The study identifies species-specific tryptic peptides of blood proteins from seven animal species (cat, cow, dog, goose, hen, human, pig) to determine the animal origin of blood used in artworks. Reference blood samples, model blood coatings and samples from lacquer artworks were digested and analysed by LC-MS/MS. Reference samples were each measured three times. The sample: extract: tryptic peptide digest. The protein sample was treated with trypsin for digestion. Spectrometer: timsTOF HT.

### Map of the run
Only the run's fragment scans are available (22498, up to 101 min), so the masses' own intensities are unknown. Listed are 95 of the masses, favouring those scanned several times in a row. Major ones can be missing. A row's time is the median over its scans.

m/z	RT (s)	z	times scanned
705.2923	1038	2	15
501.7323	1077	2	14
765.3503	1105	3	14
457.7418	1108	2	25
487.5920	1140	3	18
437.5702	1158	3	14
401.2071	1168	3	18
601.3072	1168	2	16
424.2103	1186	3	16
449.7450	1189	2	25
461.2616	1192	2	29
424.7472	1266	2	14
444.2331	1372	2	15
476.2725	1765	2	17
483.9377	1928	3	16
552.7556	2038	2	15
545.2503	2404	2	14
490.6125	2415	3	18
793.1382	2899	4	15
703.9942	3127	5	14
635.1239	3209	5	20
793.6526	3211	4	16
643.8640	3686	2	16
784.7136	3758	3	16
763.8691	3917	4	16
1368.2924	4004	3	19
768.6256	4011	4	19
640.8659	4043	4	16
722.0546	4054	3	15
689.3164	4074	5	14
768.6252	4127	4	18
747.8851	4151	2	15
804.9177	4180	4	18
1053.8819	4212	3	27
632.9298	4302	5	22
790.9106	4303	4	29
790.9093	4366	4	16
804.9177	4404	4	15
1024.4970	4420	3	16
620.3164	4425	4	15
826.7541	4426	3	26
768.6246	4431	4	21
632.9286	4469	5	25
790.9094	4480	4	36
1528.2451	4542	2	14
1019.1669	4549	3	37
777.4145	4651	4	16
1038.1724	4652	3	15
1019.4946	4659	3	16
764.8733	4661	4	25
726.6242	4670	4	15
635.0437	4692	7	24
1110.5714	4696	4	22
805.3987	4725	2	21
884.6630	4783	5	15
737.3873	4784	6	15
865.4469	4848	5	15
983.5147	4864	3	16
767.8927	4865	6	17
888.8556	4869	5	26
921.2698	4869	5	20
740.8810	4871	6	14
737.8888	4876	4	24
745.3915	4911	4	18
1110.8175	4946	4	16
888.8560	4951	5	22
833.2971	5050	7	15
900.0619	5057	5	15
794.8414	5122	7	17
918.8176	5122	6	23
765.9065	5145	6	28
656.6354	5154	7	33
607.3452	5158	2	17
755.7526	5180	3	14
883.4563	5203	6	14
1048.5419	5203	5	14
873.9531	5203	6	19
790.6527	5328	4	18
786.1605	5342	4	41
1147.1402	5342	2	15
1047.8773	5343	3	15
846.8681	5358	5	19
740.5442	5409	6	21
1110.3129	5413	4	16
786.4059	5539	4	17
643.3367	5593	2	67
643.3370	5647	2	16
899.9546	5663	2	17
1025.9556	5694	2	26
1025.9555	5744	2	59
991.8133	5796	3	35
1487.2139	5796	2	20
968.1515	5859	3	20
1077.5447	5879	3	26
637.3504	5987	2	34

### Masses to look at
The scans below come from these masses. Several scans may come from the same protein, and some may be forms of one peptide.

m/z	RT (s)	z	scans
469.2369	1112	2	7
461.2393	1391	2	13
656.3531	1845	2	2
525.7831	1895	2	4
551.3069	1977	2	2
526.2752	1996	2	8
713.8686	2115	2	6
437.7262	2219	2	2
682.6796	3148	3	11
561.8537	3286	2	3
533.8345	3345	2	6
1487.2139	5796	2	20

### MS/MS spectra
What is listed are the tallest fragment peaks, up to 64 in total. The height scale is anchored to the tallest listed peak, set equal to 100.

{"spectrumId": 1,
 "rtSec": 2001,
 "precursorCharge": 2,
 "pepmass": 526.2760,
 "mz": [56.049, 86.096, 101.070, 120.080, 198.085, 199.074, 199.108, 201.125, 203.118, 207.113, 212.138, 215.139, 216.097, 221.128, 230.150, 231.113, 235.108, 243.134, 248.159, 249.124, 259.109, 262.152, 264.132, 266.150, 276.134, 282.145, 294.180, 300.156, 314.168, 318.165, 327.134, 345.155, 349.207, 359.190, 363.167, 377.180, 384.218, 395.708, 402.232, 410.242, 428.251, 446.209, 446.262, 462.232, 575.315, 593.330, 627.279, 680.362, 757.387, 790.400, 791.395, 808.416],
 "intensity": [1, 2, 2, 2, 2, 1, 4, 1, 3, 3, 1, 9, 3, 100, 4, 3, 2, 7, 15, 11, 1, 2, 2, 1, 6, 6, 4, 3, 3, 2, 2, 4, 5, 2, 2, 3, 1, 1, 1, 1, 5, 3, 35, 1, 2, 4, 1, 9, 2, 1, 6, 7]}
Best hit: IEAYLAQ(deam)SR (about even)
Source protein: Anion exchange protein (SLC4A1, A0ABI7ZBZ1), if the peptide is right
Annotation: 86.096 immonium L/I; 215.139 a2; 243.134 b2; 262.152 y2; 314.168 b3; 462.232 y4; 575.315 y5; 790.400 b7

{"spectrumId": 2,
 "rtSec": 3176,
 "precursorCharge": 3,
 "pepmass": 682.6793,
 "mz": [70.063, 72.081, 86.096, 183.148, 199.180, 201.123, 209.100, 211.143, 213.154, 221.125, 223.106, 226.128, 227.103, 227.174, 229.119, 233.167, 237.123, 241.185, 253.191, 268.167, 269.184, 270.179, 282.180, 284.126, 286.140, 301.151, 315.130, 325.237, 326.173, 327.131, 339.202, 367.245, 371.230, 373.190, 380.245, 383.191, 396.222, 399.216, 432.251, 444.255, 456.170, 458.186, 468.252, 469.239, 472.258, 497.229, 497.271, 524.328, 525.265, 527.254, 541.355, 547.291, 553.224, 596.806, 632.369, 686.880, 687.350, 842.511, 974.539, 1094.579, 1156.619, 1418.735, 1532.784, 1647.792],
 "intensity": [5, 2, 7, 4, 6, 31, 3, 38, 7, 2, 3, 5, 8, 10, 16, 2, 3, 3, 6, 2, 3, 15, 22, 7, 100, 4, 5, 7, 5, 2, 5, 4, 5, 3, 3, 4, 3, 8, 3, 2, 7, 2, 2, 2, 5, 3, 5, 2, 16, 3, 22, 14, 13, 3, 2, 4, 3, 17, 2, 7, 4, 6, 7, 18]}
Best hit: unidentified

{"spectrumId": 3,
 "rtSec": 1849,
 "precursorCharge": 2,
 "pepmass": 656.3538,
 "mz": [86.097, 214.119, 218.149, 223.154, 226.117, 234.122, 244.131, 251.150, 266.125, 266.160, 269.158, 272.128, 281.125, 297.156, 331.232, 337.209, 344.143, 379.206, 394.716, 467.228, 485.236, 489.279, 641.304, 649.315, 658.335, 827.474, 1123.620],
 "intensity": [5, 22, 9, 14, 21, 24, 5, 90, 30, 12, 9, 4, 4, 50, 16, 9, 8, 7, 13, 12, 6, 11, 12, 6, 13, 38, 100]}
Best hit: STPGAAPQIQSVR (more likely than not)
Source protein: Anion exchange protein (SLC4A1, A0ABI7ZBZ1), if the peptide is right
Annotation: 86.097 immonium L/I; 226.117 internal PGA; 297.156 internal APQ; 467.228 b6-H2O; 485.236 b6; 489.279 y4; 827.474 y7; 1123.620 y11

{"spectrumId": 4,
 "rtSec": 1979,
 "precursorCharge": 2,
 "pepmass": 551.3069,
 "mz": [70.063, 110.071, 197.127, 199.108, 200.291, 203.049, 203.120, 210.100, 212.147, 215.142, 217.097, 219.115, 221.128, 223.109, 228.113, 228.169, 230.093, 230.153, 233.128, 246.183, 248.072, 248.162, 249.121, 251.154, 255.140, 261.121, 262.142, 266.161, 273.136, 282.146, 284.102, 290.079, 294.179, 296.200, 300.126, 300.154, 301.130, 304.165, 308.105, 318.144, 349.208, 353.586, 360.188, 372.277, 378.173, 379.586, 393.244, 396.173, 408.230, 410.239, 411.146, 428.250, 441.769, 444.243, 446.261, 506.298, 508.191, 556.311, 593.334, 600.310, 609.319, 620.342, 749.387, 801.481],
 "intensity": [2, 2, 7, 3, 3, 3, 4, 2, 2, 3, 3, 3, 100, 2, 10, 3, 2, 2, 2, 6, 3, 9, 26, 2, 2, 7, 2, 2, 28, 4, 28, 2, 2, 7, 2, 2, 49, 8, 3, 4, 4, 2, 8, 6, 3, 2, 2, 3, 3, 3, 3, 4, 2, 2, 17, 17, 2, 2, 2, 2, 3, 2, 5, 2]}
Best hit: YHPVVPYVK (more likely than not)
Source protein: Anion exchange protein (SLC4A1, A0ABI7ZBZ1), if the peptide is right
Annotation: 70.063 immonium P; 110.071 immonium H; 228.169 y2-H2O; 246.183 y2; 273.136 a2; 301.130 b2; 506.298 y4; 556.311 internal PVVPY; 801.481 y7

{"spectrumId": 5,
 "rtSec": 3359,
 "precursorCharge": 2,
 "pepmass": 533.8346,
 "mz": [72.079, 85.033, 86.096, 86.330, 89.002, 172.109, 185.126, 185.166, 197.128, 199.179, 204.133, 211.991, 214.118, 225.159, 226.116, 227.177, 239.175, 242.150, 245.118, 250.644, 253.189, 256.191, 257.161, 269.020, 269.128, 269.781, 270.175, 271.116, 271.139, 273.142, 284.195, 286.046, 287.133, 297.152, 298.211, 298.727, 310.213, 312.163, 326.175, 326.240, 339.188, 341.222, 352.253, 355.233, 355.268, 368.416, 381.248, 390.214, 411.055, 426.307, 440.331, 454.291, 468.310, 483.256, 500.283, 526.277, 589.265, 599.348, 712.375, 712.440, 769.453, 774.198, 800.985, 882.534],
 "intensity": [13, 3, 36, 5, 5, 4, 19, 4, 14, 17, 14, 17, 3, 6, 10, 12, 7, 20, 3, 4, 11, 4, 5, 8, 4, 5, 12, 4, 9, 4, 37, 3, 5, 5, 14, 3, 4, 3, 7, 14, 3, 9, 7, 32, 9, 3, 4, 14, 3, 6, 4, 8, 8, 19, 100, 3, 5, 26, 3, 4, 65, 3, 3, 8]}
Best hit: ALLGLVPVQ(deam)R (almost certain)
Source protein: Anion exchange protein (SLC4A1, A0ABI7ZBZ1)
Annotation: 72.079 immonium V; 86.096 immonium L/I; 185.126 b2; 197.128 internal VP; 284.195 internal LLG; 287.133 y2-NH3; 298.211 b3; 310.213 internal LVP; 355.233 b4; 468.310 b5; 483.256 y4-NH3; 500.283 y4; 599.348 y5; 712.440 y6; 769.453 y7; 882.534 y8

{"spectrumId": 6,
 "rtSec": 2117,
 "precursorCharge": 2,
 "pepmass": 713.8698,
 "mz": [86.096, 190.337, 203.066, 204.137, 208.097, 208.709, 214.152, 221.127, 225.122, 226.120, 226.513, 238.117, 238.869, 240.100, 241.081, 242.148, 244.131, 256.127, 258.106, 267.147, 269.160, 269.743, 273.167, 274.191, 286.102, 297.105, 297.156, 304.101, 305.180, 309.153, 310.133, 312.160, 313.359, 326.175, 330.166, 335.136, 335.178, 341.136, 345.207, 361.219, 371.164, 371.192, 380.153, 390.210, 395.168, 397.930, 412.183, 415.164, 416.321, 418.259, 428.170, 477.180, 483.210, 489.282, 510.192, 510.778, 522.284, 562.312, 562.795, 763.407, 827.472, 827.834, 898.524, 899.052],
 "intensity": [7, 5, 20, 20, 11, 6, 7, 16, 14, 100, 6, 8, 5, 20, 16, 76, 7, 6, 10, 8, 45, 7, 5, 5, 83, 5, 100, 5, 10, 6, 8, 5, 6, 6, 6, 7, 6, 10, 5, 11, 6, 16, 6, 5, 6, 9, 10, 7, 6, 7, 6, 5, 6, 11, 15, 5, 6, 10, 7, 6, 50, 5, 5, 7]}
Best hit: DSTPGAAPQIQSVR (almost certain)
Source protein: Anion exchange protein (SLC4A1, A0ABI7ZBZ1)
Annotation: 86.096 immonium L/I; 203.066 b2; 226.120 internal PGA; 238.117 internal TPG-H2O; 256.127 internal TPG; 274.191 y2; 286.102 b3-H2O; 297.156 internal APQ; 361.219 y3; 489.282 y4; 562.312 y11^2; 827.472 y7; 898.524 y8

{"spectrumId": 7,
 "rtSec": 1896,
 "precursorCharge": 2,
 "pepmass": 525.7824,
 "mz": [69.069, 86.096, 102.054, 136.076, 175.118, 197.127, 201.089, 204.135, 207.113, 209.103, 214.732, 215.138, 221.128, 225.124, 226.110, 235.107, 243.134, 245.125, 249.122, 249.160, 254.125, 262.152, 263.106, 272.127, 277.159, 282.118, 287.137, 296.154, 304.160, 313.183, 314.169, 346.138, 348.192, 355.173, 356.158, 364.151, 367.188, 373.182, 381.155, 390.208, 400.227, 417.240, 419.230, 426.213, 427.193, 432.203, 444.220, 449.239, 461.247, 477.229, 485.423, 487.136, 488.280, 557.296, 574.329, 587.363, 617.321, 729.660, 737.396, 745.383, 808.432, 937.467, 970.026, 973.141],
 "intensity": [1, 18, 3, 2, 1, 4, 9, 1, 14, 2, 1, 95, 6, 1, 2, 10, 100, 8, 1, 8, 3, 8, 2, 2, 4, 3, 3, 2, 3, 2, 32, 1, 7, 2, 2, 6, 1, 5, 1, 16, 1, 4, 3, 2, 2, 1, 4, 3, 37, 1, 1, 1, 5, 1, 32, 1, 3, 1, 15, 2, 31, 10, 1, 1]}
Best hit: IEAYLAQSR (almost certain)
Source protein: Anion exchange protein (SLC4A1, A0ABI7ZBZ1)
Annotation: 86.096 immonium L/I; 102.054 immonium E; 136.076 immonium Y; 175.118 y1; 201.089 internal EA; 207.113 internal AY-CO; 215.138 a2; 225.124 b2-H2O; 235.107 internal AY; 243.134 b2; 245.125 y2-NH3; 262.152 y2; 287.137 internal AQS; 313.183 internal LAQ; 314.169 b3; 346.138 internal EAY-H2O; 348.192 internal AYL; 364.151 internal EAY; 373.182 y3-NH3; 390.208 y3; 419.230 internal AYLA; 444.220 y4-NH3; 449.239 a4; 461.247 y4; 477.229 b4; 557.296 y5-NH3; 574.329 y5; 737.396 y6; 808.432 y7; 937.467 y8

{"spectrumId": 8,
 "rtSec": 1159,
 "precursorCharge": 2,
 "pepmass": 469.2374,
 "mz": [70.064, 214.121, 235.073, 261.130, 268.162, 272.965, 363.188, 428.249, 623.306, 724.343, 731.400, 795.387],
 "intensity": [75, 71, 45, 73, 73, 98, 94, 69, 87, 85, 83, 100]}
Best hit: AAATLM(ox)SEK (almost certain)
Source protein: Anion exchange protein (SLC4A1, A0ABI7ZBZ1)
Annotation: 214.121 b3; 235.073 internal M(ox)S; 363.188 y3; 428.249 b5; 623.306 y5; 724.343 y6; 795.387 y7

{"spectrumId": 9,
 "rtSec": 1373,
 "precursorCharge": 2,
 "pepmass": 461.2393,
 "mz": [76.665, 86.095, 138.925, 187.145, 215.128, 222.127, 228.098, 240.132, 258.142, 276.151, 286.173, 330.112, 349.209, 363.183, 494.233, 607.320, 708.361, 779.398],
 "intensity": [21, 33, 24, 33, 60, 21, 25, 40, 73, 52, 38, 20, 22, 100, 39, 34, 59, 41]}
Relative to scan 8, the neutral mass is about 16.00 Da lighter. Shared peaks include that scan's y3. Moved by the same mass: that scan's y5 to 607.320, y6 to 708.361, y7 to 779.398.
Best hit: AAATLMSEK (almost certain)
Source protein: Anion exchange protein (SLC4A1, A0ABI7ZBZ1)
Annotation: 86.095 immonium L/I; 258.142 y2-H2O; 276.151 y2; 363.183 y3; 494.233 y4; 607.320 y5; 708.361 y6; 779.398 y7

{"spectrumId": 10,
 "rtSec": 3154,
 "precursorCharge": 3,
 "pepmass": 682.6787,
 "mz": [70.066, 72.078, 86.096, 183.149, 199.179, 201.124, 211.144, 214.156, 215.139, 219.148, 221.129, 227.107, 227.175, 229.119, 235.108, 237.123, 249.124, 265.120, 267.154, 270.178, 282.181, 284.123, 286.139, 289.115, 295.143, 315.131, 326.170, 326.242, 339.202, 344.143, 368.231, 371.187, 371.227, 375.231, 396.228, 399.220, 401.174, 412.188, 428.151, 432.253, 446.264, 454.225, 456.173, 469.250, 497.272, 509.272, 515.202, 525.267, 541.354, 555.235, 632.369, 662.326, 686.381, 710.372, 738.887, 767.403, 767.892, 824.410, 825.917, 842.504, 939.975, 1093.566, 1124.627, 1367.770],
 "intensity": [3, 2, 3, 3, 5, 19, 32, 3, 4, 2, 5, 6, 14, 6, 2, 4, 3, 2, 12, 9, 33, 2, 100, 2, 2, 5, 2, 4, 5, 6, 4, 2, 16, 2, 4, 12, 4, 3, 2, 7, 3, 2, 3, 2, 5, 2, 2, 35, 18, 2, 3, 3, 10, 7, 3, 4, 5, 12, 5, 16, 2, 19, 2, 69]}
Best hit: no confident match

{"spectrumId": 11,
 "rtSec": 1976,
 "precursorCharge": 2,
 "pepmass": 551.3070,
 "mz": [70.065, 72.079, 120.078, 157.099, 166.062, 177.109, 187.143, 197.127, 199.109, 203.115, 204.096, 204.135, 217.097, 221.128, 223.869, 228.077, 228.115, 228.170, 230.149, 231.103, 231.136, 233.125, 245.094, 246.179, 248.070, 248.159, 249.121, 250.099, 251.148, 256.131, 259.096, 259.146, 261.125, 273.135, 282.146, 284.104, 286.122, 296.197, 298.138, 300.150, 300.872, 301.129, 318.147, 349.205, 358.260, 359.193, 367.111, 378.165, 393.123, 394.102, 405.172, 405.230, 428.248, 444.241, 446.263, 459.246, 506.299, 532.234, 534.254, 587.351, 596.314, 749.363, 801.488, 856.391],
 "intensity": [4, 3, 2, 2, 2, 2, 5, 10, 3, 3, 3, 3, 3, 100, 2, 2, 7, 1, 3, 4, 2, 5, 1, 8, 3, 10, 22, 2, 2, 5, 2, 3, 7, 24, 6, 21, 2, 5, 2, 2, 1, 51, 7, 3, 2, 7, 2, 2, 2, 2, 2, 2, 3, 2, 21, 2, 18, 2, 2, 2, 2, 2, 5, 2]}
Best hit: YHPVVPYVK (highly likely)
Source protein: Anion exchange protein (SLC4A1, A0ABI7ZBZ1)
Annotation: 70.065 immonium P; 72.079 immonium V; 228.170 y2-H2O; 246.179 y2; 273.135 a2; 296.197 internal PVV; 301.129 b2; 506.299 y4; 596.314 b5; 801.488 y7

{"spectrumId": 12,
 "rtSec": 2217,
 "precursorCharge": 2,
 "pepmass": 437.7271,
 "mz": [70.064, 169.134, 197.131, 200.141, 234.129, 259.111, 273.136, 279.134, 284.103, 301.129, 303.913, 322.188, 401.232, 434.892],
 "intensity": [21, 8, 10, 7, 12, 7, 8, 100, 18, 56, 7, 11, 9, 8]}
Best hit: YHPVVPY (about even)
Source protein: Anion exchange protein (SLC4A1, A0ABI7ZBZ1), if the peptide is right
Annotation: 70.064 immonium P; 273.136 a2; 279.134 y2; 301.129 b2

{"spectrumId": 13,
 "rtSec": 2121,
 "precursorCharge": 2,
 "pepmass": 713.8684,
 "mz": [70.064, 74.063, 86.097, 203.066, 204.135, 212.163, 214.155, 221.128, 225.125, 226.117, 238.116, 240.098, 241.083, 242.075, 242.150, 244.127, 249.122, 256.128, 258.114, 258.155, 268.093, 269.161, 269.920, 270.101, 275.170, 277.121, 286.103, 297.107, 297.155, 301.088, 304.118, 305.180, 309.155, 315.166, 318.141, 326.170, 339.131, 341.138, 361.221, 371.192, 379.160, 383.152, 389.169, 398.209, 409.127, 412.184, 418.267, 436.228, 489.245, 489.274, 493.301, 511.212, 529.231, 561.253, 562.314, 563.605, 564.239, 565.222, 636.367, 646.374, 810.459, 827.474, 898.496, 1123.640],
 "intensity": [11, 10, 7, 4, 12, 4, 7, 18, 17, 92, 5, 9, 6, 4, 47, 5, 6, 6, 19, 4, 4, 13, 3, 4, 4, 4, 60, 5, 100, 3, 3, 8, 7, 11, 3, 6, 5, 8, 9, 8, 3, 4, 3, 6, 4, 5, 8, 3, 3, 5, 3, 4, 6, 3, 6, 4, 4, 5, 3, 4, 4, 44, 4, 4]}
Same precursor as scan 6 and at about the same time. The peaks in common include that scan's b2, y3, y4, y7 and y11^2.
Best hit: DSTPGAAPQIQSVR (highly likely)
Source protein: Anion exchange protein (SLC4A1, A0ABI7ZBZ1)
Annotation: 70.064 immonium P; 86.097 immonium L/I; 203.066 b2; 226.117 internal PGA; 238.116 internal TPG-H2O; 256.128 internal TPG; 286.103 b3-H2O; 297.155 internal APQ; 304.118 b3; 315.166 internal QSV; 361.221 y3; 383.152 b4-H2O; 489.274 y4; 511.212 b6-H2O; 529.231 b6; 562.314 y11^2; 810.459 y7-NH3; 827.474 y7; 898.496 y8; 1123.640 y11

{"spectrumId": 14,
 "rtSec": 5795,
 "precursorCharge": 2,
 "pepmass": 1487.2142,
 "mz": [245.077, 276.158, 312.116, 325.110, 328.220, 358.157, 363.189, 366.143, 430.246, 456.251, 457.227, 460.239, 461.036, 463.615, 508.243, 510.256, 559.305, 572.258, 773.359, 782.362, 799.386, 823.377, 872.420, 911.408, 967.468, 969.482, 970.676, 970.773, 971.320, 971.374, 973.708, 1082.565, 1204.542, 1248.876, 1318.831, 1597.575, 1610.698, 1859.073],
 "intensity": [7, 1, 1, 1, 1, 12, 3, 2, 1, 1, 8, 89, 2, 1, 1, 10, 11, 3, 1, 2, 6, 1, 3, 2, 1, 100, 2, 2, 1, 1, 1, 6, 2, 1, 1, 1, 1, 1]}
Best hit: DELVDNLEEFLDC(cam)SLVLPPSEVPSEK (almost certain)
Source protein: Anion exchange protein (SLC4A1, A0ABI7ZBZ1)
Annotation: 245.077 b2; 276.158 y2; 358.157 b3; 363.189 y3; 457.227 b4; 460.239 y4; 510.256 internal PPSEV; 559.305 y5; 572.258 b5; 782.362 b7-NH3; 799.386 b7; 872.420 y8; 911.408 b8-NH3; 969.482 y9; 1082.565 y10; 1204.542 b10

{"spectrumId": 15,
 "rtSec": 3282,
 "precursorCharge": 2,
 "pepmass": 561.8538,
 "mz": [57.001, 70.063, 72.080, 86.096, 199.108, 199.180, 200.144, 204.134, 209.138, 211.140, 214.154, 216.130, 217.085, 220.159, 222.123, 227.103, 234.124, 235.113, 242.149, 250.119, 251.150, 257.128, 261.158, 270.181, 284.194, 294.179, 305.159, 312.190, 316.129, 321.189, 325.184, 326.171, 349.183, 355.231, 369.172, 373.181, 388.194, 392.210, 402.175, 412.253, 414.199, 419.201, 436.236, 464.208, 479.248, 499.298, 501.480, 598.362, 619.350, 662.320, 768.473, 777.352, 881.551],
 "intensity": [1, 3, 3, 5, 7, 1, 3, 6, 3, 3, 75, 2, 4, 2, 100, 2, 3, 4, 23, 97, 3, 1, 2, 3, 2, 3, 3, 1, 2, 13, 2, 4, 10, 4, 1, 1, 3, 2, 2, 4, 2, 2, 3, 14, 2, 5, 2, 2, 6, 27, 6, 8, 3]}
Best hit: (cam)-ALLGLVPVQR (about even)
Source protein: Anion exchange protein (SLC4A1, A0ABI7ZBZ1), if the peptide is right
Annotation: 70.063 immonium P; 72.080 immonium V; 86.096 immonium L/I; 214.154 a2; 242.149 b2; 270.181 internal GLV; 284.194 internal LLG; 325.184 internal PVQ; 355.231 b3; 412.253 b4; 499.298 y4; 598.362 y5; 768.473 y7; 881.551 y8

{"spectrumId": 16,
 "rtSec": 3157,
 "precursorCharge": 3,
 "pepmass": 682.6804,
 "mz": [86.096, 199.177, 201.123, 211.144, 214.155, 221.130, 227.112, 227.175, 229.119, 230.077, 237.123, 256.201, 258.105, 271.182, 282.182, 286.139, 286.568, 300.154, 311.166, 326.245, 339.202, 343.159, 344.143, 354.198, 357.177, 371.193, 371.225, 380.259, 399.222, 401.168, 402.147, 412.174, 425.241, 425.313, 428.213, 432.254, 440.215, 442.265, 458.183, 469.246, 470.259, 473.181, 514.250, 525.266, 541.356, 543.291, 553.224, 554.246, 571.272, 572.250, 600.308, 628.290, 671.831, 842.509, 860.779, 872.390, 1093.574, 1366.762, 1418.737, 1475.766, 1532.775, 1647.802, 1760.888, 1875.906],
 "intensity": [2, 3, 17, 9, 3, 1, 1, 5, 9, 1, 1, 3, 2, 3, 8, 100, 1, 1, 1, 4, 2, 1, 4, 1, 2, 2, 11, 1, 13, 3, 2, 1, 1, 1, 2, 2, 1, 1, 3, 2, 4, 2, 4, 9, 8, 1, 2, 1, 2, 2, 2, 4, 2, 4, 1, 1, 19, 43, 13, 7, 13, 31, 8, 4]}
Best hit: GLDLN(deam)GGPEVPGGPEDPLRR (highly likely)
Source protein: Anion exchange protein (SLC4A1, A0ABI7ZBZ1)
Annotation: 86.096 immonium L/I; 201.123 internal LD-CO; 211.144 internal PL; 229.119 internal LD; 230.077 internal N(deam)GG; 271.182 y4^2; 286.139 b3; 343.159 internal LN(deam)GG; 344.143 internal DLN(deam); 399.222 b4; 401.168 internal DLN(deam)G; 470.259 y8^2; 514.250 b5; 541.356 y4; 553.224 internal PGGPED; 554.246 b6-NH3; 571.272 b6; 628.290 b7; 1093.574 y10; 1418.737 y13; 1475.766 y14; 1532.775 y15; 1647.802 y16; 1760.888 y17; 1875.906 y18

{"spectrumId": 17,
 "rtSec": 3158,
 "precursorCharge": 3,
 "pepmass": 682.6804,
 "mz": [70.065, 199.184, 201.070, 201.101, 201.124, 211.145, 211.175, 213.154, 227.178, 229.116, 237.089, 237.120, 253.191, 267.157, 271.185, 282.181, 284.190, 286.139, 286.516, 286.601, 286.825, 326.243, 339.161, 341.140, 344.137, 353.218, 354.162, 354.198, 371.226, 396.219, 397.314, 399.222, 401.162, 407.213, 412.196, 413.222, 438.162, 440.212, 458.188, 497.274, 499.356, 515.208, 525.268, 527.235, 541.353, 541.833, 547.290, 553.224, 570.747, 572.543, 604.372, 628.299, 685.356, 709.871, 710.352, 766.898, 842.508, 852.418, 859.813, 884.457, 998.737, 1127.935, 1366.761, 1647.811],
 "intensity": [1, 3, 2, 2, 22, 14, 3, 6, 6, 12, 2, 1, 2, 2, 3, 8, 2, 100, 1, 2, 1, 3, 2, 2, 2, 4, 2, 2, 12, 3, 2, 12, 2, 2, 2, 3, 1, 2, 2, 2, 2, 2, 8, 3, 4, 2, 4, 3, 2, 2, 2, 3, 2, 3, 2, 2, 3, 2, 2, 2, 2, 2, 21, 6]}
The same precursor as scan 16 and at about the same time. The peaks in common include scan 16's b3, b4, b7, y4, y4^2 and y16.
Best hit: GLDLN(deam)GGPEVPGGPEDPLRR (more likely than not)
Source protein: Anion exchange protein (SLC4A1, A0ABI7ZBZ1), if the peptide is right
Annotation: 70.065 immonium P; 201.124 internal LD-CO; 211.145 internal PL; 229.116 internal LD; 271.185 y4^2; 286.139 b3; 371.226 a4; 399.222 b4; 541.353 y4; 547.290 y10^2; 553.224 internal PGGPED; 628.299 b7; 709.871 y13^2; 766.898 y15^2; 1647.811 y16

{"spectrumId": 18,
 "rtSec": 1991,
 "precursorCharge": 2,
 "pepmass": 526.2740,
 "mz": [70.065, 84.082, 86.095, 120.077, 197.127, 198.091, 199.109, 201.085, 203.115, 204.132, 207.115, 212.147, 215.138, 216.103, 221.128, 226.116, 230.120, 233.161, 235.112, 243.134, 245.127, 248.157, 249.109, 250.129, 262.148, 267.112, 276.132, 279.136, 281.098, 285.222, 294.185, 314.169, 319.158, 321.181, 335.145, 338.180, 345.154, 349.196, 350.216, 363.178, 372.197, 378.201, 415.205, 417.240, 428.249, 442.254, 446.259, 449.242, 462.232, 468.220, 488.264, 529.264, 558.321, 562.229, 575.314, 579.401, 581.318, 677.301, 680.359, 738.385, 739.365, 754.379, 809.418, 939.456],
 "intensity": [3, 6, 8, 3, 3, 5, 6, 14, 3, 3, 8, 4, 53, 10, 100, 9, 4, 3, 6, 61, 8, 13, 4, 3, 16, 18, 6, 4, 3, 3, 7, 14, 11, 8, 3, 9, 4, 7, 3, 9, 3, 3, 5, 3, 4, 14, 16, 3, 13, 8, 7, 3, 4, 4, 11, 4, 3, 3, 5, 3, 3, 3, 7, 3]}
Compared with scan 7, this peptide measures about 0.98 Da heavier. The peaks in common include scan 7's b2, b3 and y2. Shifted by that mass: that scan's y4 to 462.232, y5 to 575.314, y6 to 738.385, y7 to 809.418.
Best hit: IEAYLAQ(deam)SR (highly likely)
Source protein: Anion exchange protein (SLC4A1, A0ABI7ZBZ1)
Annotation: 86.095 immonium L/I; 215.138 a2; 243.134 b2; 245.127 y2-NH3; 262.148 y2; 314.169 b3; 462.232 y4; 575.314 y5; 738.385 y6; 809.418 y7

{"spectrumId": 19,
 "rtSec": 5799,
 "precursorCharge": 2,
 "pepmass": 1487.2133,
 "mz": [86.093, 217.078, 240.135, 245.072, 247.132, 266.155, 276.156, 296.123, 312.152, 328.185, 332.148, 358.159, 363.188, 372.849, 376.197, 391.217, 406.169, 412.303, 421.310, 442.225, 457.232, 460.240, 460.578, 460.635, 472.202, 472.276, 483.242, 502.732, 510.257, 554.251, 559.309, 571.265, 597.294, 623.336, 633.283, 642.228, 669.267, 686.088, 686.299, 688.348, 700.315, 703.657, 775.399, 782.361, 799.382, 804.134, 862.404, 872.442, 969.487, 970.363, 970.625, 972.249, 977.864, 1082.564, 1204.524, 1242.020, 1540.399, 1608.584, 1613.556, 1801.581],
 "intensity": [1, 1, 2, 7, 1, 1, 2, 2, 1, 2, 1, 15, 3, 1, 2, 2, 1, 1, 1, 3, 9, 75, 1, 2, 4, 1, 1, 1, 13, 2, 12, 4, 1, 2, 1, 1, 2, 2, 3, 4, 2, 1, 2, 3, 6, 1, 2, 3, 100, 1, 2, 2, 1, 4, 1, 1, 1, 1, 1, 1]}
The same precursor as scan 14 and at about the same time. Recurring here: scan 14's b7, b10, y2, y3, y4, y5, y9 and y10.
Best hit: DELVDNLEEFLDC(cam)SLVLPPSEVPSEK (almost certain)
Source protein: Anion exchange protein (SLC4A1, A0ABI7ZBZ1)
Annotation: 217.078 a2; 245.072 b2; 276.156 y2; 328.185 internal LVD; 358.159 b3; 363.188 y3; 442.225 y4-H2O; 457.232 b4; 460.240 y4; 472.202 internal DNLE; 510.257 internal PPSEV; 554.251 b5-H2O; 559.309 y5; 669.267 b6-NH3; 686.299 b6; 688.348 y6; 782.361 b7-NH3; 799.382 b7; 872.442 y8; 969.487 y9; 1082.564 y10; 1204.524 b10

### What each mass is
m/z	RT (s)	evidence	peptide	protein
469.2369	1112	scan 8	AAATLM(ox)SEK	SLC4A1
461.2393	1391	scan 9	AAATLMSEK	SLC4A1
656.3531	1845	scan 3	STPGAAPQIQSVR (uncertain)	SLC4A1, if the peptide is right
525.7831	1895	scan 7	IEAYLAQSR	SLC4A1
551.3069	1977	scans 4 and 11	YHPVVPYVK	SLC4A1
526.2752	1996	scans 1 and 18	IEAYLAQ(deam)SR	SLC4A1
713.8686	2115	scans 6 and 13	DSTPGAAPQIQSVR	SLC4A1
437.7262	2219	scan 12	YHPVVPY (only a guess)	SLC4A1, if the peptide is right
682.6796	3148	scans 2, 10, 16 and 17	GLDLN(deam)GGPEVPGGPEDPLRR	SLC4A1
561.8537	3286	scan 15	(cam)-ALLGLVPVQR (uncertain)	SLC4A1, if the peptide is right
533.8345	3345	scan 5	ALLGLVPVQ(deam)R	SLC4A1
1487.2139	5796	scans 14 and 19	DELVDNLEEFLDC(cam)SLVLPPSEVPSEK	SLC4A1

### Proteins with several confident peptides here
- Scans 5, 6, 7, 8, 9, 11, 13, 14, 16, 18 and 19: 7 peptides of Anion exchange protein (SLC4A1, A0ABI7ZBZ1). These scans cover residues 328-336, 340-384, 403-422, 792-805 and 866-874 of its 960 residues. Scans 1, 3, 4, 12, 15 and 17 may belong here too.